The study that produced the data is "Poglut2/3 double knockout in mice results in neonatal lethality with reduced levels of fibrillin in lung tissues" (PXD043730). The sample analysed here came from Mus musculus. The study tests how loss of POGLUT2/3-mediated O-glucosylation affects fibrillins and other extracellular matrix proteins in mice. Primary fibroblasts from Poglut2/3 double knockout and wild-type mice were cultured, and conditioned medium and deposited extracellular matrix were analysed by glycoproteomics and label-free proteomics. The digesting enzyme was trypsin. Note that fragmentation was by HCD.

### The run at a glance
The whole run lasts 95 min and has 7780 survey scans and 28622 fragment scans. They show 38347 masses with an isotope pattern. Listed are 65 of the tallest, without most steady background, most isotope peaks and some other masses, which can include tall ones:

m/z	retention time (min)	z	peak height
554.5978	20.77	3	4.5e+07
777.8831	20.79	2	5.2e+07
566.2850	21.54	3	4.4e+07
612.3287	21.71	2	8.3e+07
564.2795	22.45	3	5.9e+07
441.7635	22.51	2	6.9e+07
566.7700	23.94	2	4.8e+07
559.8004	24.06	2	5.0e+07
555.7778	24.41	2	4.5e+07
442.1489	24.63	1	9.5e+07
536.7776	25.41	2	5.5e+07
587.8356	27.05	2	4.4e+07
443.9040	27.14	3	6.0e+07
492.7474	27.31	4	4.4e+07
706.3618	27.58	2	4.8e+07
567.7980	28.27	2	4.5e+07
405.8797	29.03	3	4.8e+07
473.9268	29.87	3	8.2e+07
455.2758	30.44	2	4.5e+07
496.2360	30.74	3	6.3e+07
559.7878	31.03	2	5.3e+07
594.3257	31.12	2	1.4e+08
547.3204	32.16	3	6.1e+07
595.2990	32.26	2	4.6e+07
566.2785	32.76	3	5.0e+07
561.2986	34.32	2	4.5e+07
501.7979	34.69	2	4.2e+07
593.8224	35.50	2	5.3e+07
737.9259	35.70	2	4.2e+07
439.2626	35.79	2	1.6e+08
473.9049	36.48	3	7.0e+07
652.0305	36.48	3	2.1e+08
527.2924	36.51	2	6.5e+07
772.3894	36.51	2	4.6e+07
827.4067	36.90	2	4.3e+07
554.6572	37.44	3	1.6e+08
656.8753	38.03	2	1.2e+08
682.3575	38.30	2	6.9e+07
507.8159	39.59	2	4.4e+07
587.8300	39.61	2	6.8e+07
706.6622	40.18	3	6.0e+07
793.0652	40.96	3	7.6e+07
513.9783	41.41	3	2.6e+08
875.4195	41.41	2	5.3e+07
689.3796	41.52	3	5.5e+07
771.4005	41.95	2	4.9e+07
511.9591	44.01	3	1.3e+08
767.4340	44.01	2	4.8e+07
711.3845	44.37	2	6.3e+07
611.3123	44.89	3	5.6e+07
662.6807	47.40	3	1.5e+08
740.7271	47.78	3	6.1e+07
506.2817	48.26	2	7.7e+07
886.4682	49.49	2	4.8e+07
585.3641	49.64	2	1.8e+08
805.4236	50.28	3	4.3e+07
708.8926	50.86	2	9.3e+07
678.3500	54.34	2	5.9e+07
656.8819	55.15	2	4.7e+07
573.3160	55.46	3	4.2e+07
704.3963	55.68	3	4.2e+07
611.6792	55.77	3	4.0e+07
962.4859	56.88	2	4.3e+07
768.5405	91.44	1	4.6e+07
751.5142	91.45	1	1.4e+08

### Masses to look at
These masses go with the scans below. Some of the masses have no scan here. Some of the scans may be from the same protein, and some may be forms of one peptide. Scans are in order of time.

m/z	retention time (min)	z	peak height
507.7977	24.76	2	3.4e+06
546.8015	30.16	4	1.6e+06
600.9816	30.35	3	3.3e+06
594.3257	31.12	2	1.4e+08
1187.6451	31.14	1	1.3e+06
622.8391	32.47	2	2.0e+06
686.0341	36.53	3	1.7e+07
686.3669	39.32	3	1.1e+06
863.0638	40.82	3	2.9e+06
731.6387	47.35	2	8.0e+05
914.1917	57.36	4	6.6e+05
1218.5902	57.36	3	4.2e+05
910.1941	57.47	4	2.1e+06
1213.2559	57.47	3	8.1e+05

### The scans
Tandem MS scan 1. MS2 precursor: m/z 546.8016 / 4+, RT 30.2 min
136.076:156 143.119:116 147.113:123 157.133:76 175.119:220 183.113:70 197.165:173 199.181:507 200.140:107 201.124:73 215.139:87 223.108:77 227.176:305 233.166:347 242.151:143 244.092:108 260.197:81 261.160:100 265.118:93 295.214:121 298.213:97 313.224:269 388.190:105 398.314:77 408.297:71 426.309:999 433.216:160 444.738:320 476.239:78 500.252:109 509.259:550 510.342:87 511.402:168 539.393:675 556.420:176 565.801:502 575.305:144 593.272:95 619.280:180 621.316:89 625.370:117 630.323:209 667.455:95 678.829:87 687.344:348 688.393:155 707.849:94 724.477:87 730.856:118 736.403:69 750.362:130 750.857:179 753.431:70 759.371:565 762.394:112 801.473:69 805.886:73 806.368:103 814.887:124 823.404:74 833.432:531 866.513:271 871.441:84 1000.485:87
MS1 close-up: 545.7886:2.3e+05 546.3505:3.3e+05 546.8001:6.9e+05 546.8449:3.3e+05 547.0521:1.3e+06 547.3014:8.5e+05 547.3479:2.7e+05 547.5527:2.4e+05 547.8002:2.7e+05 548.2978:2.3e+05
Annotation: {"175.119": "y1 +R", "433.216": "y4 +GNS", "619.280": "y6 +GE", "444.738": "y8 2+ +LR", "509.259": "y9 2+ +E", "565.801": "y10 2+ +I", "630.323": "y11 2+ +E", "687.344": "y12 2+ +N", "730.856": "y13 2+ +S", "759.371": "y14 2+ +G", "823.404": "y15 2+ +Q", "200.140": "b2 +KA", "313.224": "b3 +L", "426.309": "b4 +L", "539.393": "b5 +L", "667.455": "b6 +Q", "724.477": "b7 +G", "871.441": "y8-NH3", "1000.485": "y9-NH3", "500.252": "y9-H2O 2+", "621.316": "y11-H2O 2+", "678.829": "y12-NH3 2+", "750.362": "y14-H2O 2+", "750.857": "y14-NH3 2+", "814.887": "y15-NH3 2+", "183.113": "b2-NH3", "295.214": "b3-H2O", "408.297": "b4-H2O", "398.314": "a4", "511.402": "a5", "199.181": "int(LL-CO)", "227.176": "int(LL)", "242.151": "int(LQ)", "244.092": "int(NE)", "298.213": "int(ALL)"}
Assignment: KALLLQGSNEIELRGEGNSR [0.99]

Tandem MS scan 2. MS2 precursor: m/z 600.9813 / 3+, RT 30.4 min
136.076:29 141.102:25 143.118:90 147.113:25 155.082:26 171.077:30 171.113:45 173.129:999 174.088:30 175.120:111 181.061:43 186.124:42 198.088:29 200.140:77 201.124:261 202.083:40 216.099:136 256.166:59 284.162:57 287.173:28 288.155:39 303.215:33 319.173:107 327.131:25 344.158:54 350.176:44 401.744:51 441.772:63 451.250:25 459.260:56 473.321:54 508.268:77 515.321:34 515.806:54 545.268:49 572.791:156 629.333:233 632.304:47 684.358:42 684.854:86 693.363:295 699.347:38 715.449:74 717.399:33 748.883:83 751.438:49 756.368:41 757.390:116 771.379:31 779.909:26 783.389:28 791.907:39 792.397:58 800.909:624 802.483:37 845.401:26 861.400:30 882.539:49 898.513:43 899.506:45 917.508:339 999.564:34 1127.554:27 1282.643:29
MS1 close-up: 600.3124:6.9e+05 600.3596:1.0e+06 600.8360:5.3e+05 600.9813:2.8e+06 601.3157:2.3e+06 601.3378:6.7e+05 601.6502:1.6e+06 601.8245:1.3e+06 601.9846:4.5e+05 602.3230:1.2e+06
Annotation: {"175.120": "y1 +R", "319.173": "y3 +GS", "545.268": "y5 +PE", "632.304": "y6 +S", "451.250": "y8 2+ +IR", "508.268": "y9 2+ +N", "572.791": "y10 2+ +E", "629.333": "y11 2+ +I", "693.363": "y12 2+ +Q", "757.390": "y13 2+ +Q", "800.909": "y14 2+ +S", "201.124": "b2 +SL", "288.155": "b3 +S", "216.099": "y4-NH3 2+", "771.379": "y7-NH3", "1127.554": "y10-NH3", "684.358": "y12-H2O 2+", "684.854": "y12-NH3 2+", "748.883": "y13-NH3 2+", "791.907": "y14-H2O 2+", "792.397": "y14-NH3 2+", "173.129": "a2", "344.158": "int(SQQ)"}
Assignment: SLSQQIENIRSPEGSR [0.99]

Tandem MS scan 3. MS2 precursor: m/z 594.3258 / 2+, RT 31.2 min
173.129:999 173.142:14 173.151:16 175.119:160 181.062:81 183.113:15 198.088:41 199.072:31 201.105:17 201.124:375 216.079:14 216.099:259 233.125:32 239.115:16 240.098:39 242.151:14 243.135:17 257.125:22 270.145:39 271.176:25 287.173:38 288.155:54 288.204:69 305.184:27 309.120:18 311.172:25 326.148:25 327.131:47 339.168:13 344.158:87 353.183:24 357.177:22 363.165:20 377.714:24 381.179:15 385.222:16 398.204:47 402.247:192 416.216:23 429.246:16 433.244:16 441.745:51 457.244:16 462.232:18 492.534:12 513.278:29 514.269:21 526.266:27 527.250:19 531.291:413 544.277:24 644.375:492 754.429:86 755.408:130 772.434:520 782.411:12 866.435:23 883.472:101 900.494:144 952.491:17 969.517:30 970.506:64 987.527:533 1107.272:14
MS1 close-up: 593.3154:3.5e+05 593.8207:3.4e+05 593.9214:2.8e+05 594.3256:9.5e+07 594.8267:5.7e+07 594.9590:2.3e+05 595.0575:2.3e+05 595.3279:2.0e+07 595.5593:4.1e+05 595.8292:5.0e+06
Against scan 2, this peptide measures about 613.29 Da lighter. Recurring here: scan 2's b2, b3 and y1.
Annotation: {"175.119": "y1 +R", "288.204": "y2 +I", "402.247": "y3 +N", "531.291": "y4 +E", "644.375": "y5 +I", "772.434": "y6 +Q", "900.494": "y7 +Q", "987.527": "y8 +S", "201.124": "b2 +SL", "288.155": "b3 +S", "416.216": "b4 +Q", "544.277": "b5 +Q", "271.176": "y2-NH3", "385.222": "y3-NH3", "513.278": "y4-H2O", "754.429": "y6-H2O", "755.408": "y6-NH3", "377.714": "y6-H2O 2+", "883.472": "y7-NH3", "441.745": "y7-H2O 2+", "969.517": "y8-H2O", "970.506": "y8-NH3", "183.113": "b2-H2O", "270.145": "b3-H2O", "398.204": "b4-H2O", "526.266": "b5-H2O", "527.250": "b5-NH3", "173.129": "a2", "198.088": "int(SQ-H2O)", "216.099": "int(SQ)", "242.151": "int(QI)", "243.135": "int(IE)", "257.125": "int(QQ)", "326.148": "int(SQQ-H2O)", "339.168": "int(IEN-H2O)", "344.158": "int(SQQ)", "357.177": "int(IEN)", "457.244": "int(LSQQ)"}
Assignment: SLSQQIENIR [0.99]

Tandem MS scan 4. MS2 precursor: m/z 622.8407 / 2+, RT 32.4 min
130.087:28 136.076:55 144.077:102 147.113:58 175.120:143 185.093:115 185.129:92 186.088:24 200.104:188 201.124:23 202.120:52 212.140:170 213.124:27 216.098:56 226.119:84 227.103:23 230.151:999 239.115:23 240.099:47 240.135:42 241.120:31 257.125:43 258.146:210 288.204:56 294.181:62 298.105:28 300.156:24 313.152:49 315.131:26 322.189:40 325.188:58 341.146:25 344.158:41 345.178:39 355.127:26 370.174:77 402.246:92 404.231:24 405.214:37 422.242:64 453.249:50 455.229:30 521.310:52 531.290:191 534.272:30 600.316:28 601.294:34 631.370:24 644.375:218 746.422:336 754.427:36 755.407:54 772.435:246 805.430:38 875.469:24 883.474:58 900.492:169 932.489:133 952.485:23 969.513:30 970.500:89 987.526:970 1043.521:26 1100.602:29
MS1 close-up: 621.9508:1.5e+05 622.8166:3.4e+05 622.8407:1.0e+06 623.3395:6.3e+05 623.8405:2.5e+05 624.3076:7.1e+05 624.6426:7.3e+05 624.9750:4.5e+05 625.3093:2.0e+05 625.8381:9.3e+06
Compared with scan 3, this peptide measures about 57.03 Da heavier. Shared peaks include scan 3's y1, y2, y3, y4, y5, y6, y7 and y8. Moved by the same mass: that scan's b2 to 258.146, b3 to 345.178, b5 to 601.294.
Annotation: {"175.120": "y1 +R", "288.204": "y2 +I", "402.246": "y3 +N", "531.290": "y4 +E", "644.375": "y5 +I", "772.435": "y6 +Q", "900.492": "y7 +Q", "987.526": "y8 +S", "1100.602": "y9 +L", "258.146": "b2 +(cam)-SL", "345.178": "b3 +S", "601.294": "b5 +QQ", "754.427": "y6-H2O", "755.407": "y6-NH3", "883.474": "y7-NH3", "969.513": "y8-H2O", "970.500": "y8-NH3", "240.135": "b2-H2O", "455.229": "b4-H2O", "230.151": "a2", "201.124": "int(LS)", "216.098": "int(SQ)", "257.125": "int(QQ)", "344.158": "int(SQQ)"}
Assignment: (cam)-SLSQQIENIR [0.70]

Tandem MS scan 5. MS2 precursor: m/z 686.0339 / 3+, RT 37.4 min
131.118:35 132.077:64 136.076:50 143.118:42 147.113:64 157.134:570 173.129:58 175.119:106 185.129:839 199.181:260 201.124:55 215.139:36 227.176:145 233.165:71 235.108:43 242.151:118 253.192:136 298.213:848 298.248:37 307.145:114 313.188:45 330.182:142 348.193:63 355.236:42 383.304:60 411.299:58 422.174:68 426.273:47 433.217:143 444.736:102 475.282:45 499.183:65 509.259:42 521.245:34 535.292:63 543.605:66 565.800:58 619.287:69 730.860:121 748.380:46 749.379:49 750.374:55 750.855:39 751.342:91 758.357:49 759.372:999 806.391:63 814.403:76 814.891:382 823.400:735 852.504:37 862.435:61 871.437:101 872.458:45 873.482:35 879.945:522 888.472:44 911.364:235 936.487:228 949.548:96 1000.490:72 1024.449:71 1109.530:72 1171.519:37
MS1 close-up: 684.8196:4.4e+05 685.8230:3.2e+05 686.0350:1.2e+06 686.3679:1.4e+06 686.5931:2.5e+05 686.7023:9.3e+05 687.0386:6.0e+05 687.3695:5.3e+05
Relative to scan 1, this peptide measures about 128.10 Da lighter. Recurring here: that scan's y4, y6, y8 2+, y9 2+, y10 2+, y13 2+, y14 2+ and y15 2+. Shifted by that mass: that scan's b3 to 185.129 (b2 here), b4 to 298.213 (b3 here), b5 to 411.299 (b4 here).
Annotation: {"175.119": "y1 +R", "433.217": "y4 +GNS", "619.287": "y6 +GE", "888.472": "y8 +LR", "444.736": "y8 2+", "509.259": "y9 2+ +E", "565.800": "y10 2+ +I", "730.860": "y13 2+ +SNE", "759.372": "y14 2+ +G", "823.400": "y15 2+ +Q", "879.945": "y16 2+ +L", "936.487": "y17 2+ +L", "185.129": "b2 +AL", "298.213": "b3 +L", "411.299": "b4 +L", "758.357": "y7-NH3", "871.437": "y8-NH3", "1000.490": "y9-NH3", "750.374": "y14-H2O 2+", "750.855": "y14-NH3 2+", "814.403": "y15-H2O 2+", "814.891": "y15-NH3 2+", "157.134": "a2", "383.304": "a4", "199.181": "int(LL-CO)", "227.176": "int(LL)", "242.151": "int(LQ)", "355.236": "int(LLQ)"}
Assignment: ALLLQGSNEIELRGEGNSR [0.99]

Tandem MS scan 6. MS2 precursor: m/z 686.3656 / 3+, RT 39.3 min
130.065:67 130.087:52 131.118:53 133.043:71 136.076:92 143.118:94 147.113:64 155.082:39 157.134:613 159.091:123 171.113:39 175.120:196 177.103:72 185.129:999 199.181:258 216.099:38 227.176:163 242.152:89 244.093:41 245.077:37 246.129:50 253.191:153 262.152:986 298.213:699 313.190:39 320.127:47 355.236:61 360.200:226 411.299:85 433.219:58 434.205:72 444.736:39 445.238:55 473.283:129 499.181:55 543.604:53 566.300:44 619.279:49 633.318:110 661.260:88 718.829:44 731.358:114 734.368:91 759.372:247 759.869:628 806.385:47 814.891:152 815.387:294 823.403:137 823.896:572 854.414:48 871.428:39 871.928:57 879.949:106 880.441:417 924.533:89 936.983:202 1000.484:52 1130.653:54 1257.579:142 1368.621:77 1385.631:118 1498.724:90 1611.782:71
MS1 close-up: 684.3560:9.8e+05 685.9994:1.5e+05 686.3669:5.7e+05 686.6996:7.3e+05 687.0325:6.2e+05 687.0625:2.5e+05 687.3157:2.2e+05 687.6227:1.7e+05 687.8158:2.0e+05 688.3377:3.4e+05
Annotation: {"175.120": "y1 +R", "262.152": "y2 +S", "433.219": "y4 +GN", "619.279": "y6 +GE", "444.736": "y8 2+ +LR", "731.358": "y13 2+", "759.869": "y14 2+ +G", "823.896": "y15 2+ +Q", "880.441": "y16 2+ +L", "936.983": "y17 2+ +L", "185.129": "b2 +AL", "298.213": "b3 +L", "411.299": "b4 +L", "871.428": "y8-NH3", "1000.484": "y9-NH3", "814.891": "y15-H2O 2+", "815.387": "y15-NH3 2+", "871.928": "y16-NH3 2+", "157.134": "a2", "199.181": "int(LL-CO)", "227.176": "int(LL)", "242.152": "int(LQ)", "244.093": "int(GEG)", "245.077": "int(N(deam)E)", "355.236": "int(LLQ)"}
Assignment: ALLLQGSN(deam)EIELRGEGNSR [0.45] / ALLLQGSNEIELRGEGN(deam)SR [0.35]
The peaks do not settle the modification site.

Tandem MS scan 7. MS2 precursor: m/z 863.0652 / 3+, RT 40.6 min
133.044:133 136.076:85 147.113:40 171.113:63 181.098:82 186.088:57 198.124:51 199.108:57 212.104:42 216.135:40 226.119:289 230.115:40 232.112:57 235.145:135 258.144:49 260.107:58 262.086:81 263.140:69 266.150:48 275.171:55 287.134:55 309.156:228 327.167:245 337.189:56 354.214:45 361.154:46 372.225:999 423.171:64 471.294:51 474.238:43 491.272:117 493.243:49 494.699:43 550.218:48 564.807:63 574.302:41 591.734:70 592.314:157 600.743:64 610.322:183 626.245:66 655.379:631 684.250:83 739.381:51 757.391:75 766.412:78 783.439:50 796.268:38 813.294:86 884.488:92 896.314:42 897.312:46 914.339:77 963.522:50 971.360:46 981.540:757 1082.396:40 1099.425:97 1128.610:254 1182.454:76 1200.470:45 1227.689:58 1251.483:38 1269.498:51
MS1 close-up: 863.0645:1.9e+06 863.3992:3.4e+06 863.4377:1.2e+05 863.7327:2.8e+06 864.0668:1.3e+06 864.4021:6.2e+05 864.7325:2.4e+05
Annotation: {"147.113": "y1 +K", "275.171": "y2 +Q", "372.225": "y3 +P", "471.294": "y4 +V", "655.379": "y6 +PS", "783.439": "y7 +Q", "884.488": "y8 +T", "981.540": "y9 +P", "491.272": "y9 2+", "1128.610": "y10 +F", "564.807": "y10 2+", "263.140": "b2 +VY", "423.171": "b3 +C(cam)", "684.250": "b5 +NM(ox)", "813.294": "b6 +E", "914.339": "b7 +T", "971.360": "b8 +G", "1099.425": "b9 +Q", "1200.470": "b10 +T", "258.144": "y2-NH3", "354.214": "y3-H2O", "766.412": "y7-NH3", "963.522": "y9-H2O", "796.268": "b6-NH3", "897.312": "b7-NH3", "1082.396": "b9-NH3", "1182.454": "b10-H2O", "235.145": "a2", "171.113": "int(PT-CO)", "181.098": "int(PT-H2O)", "186.088": "int(GQ)", "198.124": "int(QP-CO)", "199.108": "int(PT)", "212.104": "int(QT-H2O)", "226.119": "int(QP)", "230.115": "int(QT)", "232.112": "int(C(cam)V-CO)", "260.107": "int(C(cam)V)", "262.086": "int(NM(ox))", "287.134": "int(TGQ)", "309.156": "int(PTQ-H2O)", "327.167": "int(PTQ)", "361.154": "int(TC(cam)V)", "474.238": "int(FPTQ)", "610.322": "int(PTQPSV)", "133.044": "C(cam) immonium", "136.076": "Y immonium"}
Assignment: VYC(cam)NM(ox)ETGQTC(cam)VFPTQPSVPQK [0.99]

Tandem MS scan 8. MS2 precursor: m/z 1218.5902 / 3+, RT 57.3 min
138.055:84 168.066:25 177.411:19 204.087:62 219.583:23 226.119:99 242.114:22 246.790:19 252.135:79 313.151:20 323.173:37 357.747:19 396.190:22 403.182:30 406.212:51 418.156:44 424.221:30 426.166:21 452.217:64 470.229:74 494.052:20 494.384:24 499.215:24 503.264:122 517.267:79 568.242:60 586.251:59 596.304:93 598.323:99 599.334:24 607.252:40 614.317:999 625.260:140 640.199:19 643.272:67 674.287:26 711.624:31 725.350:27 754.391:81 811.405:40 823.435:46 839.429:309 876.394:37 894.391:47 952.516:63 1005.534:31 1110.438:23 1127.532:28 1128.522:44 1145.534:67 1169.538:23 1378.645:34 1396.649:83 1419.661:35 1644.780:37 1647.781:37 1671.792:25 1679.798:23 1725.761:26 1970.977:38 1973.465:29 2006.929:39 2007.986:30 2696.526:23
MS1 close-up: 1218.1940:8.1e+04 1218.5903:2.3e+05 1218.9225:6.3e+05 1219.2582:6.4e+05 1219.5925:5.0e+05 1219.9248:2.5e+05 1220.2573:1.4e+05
Annotation: {"517.267": "y4", "614.317": "y5 +P", "839.429": "y7 +PQ", "952.516": "y8 +L", "2006.929": "y18", "418.156": "b5", "586.251": "b7 +PA", "643.272": "b8 +G", "894.391": "b11 +PPG", "1145.534": "b14 +PPG", "1396.649": "b17 +PPG", "1647.781": "b20 +PPG", "596.304": "y5-H2O", "725.350": "y6-NH3", "568.242": "b7-H2O", "625.260": "b8-H2O", "876.394": "b11-H2O", "1127.532": "b14-H2O", "1378.645": "b17-H2O", "226.119": "int(PQ)", "242.114": "int(P(ox)Q)", "252.135": "int(GPP)", "313.151": "int(SGPA)", "323.173": "int(PQP)", "396.190": "int(PPSGG)", "406.212": "int(PGPPG)", "426.166": "int(YDF)", "503.264": "int(PPGPPG)"}
Assignment: TGDSGPAGPPGPPGPPGPPGPPSGGYDFSFLPQPP(ox)QEK [0.30]

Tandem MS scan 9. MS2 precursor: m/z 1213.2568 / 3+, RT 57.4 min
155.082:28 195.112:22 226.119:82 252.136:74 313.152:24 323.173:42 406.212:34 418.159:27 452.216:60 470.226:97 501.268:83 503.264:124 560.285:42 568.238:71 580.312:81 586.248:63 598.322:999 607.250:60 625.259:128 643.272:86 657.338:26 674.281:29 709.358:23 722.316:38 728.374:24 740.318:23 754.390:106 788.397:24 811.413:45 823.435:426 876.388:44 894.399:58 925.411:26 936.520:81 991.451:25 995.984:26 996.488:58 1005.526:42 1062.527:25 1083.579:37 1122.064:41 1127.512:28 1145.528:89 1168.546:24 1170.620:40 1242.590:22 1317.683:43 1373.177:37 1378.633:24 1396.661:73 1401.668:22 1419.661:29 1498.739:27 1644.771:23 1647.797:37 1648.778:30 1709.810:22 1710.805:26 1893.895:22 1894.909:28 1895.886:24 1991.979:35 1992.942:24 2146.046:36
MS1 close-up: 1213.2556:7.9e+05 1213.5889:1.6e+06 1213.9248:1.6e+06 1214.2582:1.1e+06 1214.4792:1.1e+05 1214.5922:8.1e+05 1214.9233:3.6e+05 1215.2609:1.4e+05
Annotation: {"501.268": "y4", "598.322": "y5 +P", "823.435": "y7 +PQ", "936.520": "y8 +L", "1083.579": "y9 +F", "1170.620": "y10 +S", "1317.683": "y11 +F", "1709.810": "y15", "1893.895": "y17 +PS", "995.984": "y18 2+ +P", "418.159": "b5", "586.248": "b7 +PA", "643.272": "b8 +G", "740.318": "b9 +P", "894.399": "b11 +PG", "991.451": "b12 +P", "1145.528": "b14 +PG", "1242.590": "b15 +P", "1396.661": "b17 +PG", "1647.797": "b20 +PPG", "580.312": "y5-H2O", "709.358": "y6-NH3", "568.238": "b7-H2O", "625.259": "b8-H2O", "722.316": "b9-H2O", "876.388": "b11-H2O", "1127.512": "b14-H2O", "1378.633": "b17-H2O", "155.082": "int(GP)", "195.112": "int(PP)", "226.119": "int(PQ)", "252.136": "int(GPP)", "313.152": "int(SGPA)", "323.173": "int(PQP)", "406.212": "int(PGPPG)", "452.216": "int(PPQE)", "503.264": "int(PPGPPG)", "996.488": "y18 2+ iso1", "1710.805": "y15 iso1", "1894.909": "y17 iso1"}
Assignment: TGDSGPAGPPGPPGPPGPPGPPSGGYDFSFLPQPPQEK [0.99]

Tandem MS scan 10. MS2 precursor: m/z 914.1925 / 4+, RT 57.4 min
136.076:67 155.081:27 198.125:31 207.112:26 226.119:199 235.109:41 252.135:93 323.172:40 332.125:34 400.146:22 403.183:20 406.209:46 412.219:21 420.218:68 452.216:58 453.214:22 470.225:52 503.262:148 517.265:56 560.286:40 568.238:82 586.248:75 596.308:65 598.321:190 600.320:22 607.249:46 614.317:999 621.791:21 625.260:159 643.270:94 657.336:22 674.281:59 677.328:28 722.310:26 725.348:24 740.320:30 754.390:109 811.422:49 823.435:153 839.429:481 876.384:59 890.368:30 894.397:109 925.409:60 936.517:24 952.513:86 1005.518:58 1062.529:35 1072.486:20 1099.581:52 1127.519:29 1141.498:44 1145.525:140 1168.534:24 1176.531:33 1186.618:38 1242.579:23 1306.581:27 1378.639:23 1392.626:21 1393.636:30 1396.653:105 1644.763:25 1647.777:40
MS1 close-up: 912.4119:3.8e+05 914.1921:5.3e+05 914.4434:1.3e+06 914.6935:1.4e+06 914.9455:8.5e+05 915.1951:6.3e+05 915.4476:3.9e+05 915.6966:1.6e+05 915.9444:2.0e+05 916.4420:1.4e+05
Annotation: {"517.265": "y4", "614.317": "y5 +P", "839.429": "y7 +PQ", "420.218": "y7 2+", "952.513": "y8 +L", "1099.581": "y9 +F", "1186.618": "y10 +S", "586.248": "b7", "643.270": "b8 +G", "740.320": "b9 +P", "894.397": "b11 +PG", "1145.525": "b14 +PPG", "1242.579": "b15 +P", "1396.653": "b17 +PG", "1647.777": "b20 +PPG", "596.308": "y5-H2O", "725.348": "y6-NH3", "400.146": "b5-H2O", "568.238": "b7-H2O", "625.260": "b8-H2O", "722.310": "b9-H2O", "876.384": "b11-H2O", "1127.519": "b14-H2O", "1378.639": "b17-H2O", "155.081": "int(GP)", "198.125": "int(PQ-CO)", "207.112": "int(FS-CO)", "226.119": "int(PQ)", "235.109": "int(FS)", "252.135": "int(GPP)", "323.172": "int(PQP)", "406.209": "int(PGPPG)", "503.262": "int(PPGPPG)", "136.076": "Y immonium"}
Assignment: TGDSGPAGPPGPPGPPGPPGPPSGGYDFSFLPQPP(ox)QEK [0.35]

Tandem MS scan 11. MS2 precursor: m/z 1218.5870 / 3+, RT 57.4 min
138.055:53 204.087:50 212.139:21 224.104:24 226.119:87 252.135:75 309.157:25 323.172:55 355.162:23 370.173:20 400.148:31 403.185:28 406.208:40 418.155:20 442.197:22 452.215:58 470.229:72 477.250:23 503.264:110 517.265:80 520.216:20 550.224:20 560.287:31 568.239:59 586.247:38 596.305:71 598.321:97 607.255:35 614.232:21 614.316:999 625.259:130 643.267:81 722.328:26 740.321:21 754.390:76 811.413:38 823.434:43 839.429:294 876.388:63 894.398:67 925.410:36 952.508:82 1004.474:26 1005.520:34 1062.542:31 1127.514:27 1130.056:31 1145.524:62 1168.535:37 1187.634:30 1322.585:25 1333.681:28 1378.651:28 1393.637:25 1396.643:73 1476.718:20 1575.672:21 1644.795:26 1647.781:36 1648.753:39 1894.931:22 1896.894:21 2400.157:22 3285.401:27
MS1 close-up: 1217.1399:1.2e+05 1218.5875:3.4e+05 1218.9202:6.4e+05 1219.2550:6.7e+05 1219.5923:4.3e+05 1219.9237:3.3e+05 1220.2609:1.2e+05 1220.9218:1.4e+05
Annotation: {"517.265": "y4", "614.316": "y5 +P", "839.429": "y7 +PQ", "952.508": "y8 +L", "1333.681": "y11 +FSF", "418.155": "b5", "586.247": "b7 +PA", "643.267": "b8 +G", "740.321": "b9 +P", "894.398": "b11 +PG", "1145.524": "b14 +PPG", "1396.643": "b17 +PPG", "1647.781": "b20 +PPG", "596.305": "y5-H2O", "400.148": "b5-H2O", "568.239": "b7-H2O", "625.259": "b8-H2O", "876.388": "b11-H2O", "1127.514": "b14-H2O", "1378.651": "b17-H2O", "226.119": "int(PQ)", "252.135": "int(GPP)", "309.157": "int(GPPG)", "323.172": "int(PQP)", "406.208": "int(PGPPG)", "477.250": "int(PAGPPG)", "503.264": "int(PPGPPG)"}
Assignment: TGDSGPAGPPGPPGPPGPPGPPSGGYDFSFLPQPP(ox)QEK [0.35]

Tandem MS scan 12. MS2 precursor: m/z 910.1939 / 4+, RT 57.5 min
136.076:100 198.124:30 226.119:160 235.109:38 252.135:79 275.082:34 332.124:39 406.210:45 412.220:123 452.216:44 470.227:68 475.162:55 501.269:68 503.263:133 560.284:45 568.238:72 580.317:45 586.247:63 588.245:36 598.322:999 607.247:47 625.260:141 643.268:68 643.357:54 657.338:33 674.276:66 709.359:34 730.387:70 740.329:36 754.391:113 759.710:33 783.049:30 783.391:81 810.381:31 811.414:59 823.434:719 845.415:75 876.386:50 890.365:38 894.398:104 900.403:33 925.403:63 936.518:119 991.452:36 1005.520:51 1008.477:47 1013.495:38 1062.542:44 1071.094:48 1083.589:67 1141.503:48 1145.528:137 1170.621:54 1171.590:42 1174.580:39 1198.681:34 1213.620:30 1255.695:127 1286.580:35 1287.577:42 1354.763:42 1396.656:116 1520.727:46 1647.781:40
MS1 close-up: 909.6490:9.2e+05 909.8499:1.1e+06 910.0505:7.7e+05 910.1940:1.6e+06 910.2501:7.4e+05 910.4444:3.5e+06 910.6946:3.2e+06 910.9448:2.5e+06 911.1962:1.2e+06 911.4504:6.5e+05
The same neutral mass as scan 9, in a different charge state and at about the same time. Recurring here: scan 9's b17, b20, y4, y5, y7, y8, y9 and y10.
Annotation: {"501.269": "y4", "598.322": "y5 +P", "823.434": "y7 +PQ", "412.220": "y7 2+", "936.518": "y8 +L", "1083.589": "y9 +F", "1170.621": "y10 +S", "586.247": "b7", "643.268": "b8 +G", "740.329": "b9 +P", "894.398": "b11 +PG", "991.452": "b12 +P", "1145.528": "b14 +PG", "1396.656": "b17 +PPG", "1647.781": "b20 +PPG", "709.359": "y6-NH3", "568.238": "b7-H2O", "625.260": "b8-H2O", "876.386": "b11-H2O", "198.124": "int(PQ-CO)", "226.119": "int(PQ)", "235.109": "int(FS)", "252.135": "int(GPP)", "406.210": "int(PGPPG)", "452.216": "int(PPQE)", "503.263": "int(PPGPPG)", "136.076": "Y immonium"}
Assignment: TGDSGPAGPPGPPGPPGPPGPPSGGYDFSFLPQPPQEK [0.90]
Probable co-eluting peptide: GGC(cam)EAIVDTGTSLLVGPVEEVKELQK [z=3] - b3 275.082, b5 475.162, b6 588.245, y11 1255.695, y12 1354.763

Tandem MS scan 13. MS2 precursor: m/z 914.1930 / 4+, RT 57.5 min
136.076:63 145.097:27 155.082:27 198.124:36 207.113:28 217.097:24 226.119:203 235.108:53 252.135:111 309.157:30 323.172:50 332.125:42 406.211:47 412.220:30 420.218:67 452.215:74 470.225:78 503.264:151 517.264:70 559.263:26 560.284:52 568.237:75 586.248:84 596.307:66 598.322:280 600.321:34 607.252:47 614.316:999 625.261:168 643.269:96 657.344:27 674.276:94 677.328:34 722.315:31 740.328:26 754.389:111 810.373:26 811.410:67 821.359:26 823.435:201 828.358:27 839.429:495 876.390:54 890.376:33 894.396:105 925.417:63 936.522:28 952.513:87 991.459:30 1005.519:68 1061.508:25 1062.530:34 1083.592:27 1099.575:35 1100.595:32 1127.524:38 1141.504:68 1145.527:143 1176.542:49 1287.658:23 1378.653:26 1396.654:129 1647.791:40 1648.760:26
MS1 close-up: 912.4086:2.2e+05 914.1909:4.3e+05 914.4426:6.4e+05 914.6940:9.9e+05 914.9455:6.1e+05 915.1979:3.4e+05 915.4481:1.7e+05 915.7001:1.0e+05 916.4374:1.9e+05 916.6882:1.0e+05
Annotation: {"517.264": "y4", "614.316": "y5 +P", "839.429": "y7 +PQ", "420.218": "y7 2+", "952.513": "y8 +L", "1099.575": "y9 +F", "586.248": "b7", "643.269": "b8 +G", "740.328": "b9 +P", "894.396": "b11 +PG", "991.459": "b12 +P", "1145.527": "b14 +PG", "1396.654": "b17 +PPG", "1647.791": "b20 +PPG", "596.307": "y5-H2O", "568.237": "b7-H2O", "625.261": "b8-H2O", "722.315": "b9-H2O", "876.390": "b11-H2O", "1127.524": "b14-H2O", "1378.653": "b17-H2O", "155.082": "int(GP)", "198.124": "int(PQ-CO)", "207.113": "int(FS-CO)", "217.097": "int(FS-H2O)", "226.119": "int(PQ)", "235.108": "int(FS)", "252.135": "int(GPP)", "309.157": "int(GPPG)", "323.172": "int(PQP)", "406.211": "int(PGPPG)", "503.264": "int(PPGPPG)", "136.076": "Y immonium"}
Assignment: TGDSGPAGPPGPPGPPGPPGPPSGGYDFSFLPQPP(ox)QEK [0.40]

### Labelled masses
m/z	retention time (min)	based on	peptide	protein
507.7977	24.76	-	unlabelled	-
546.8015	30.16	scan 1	KALLLQGSNEIELRGEGNSR	Col1a1
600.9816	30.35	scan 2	SLSQQIENIRSPEGSR	Col1a1
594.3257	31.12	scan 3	SLSQQIENIR	Col1a1
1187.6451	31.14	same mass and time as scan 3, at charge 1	SLSQQIENIR	Col1a1
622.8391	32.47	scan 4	(cam)-SLSQQIENIR (uncertain)	Col1a1, if the peptide is right
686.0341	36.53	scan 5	ALLLQGSNEIELRGEGNSR	Col1a1
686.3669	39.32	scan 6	ALLLQGSN(deam)EIELRGEGNSR (only a guess)	Col1a1, if the peptide is right
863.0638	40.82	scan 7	VYC(cam)NM(ox)ETGQTC(cam)VFPTQPSVPQK	Col1a1
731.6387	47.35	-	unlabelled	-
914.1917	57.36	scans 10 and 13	TGDSGPAGPPGPPGPPGPPGPPSGGYDFSFLPQPP(ox)QEK (only a guess)	Col1a1, if the peptide is right
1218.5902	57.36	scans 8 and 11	TGDSGPAGPPGPPGPPGPPGPPSGGYDFSFLPQPP(ox)QEK (only a guess)	Col1a1, if the peptide is right
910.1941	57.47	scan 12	TGDSGPAGPPGPPGPPGPPGPPSGGYDFSFLPQPPQEK	Col1a1
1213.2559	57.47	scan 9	TGDSGPAGPPGPPGPPGPPGPPSGGYDFSFLPQPPQEK	Col1a1

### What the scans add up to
- Scans 1, 2, 3, 5, 7, 9 and 12: 6 peptides of Collagen alpha-1(I) chain (Col1a1, P11087). These scans cover residues 1160-1197, 1226-1241, 1278-1299 and 1375-1394 of its 1453 residues. Scans 4, 6, 8, 10, 11 and 13 may belong here too.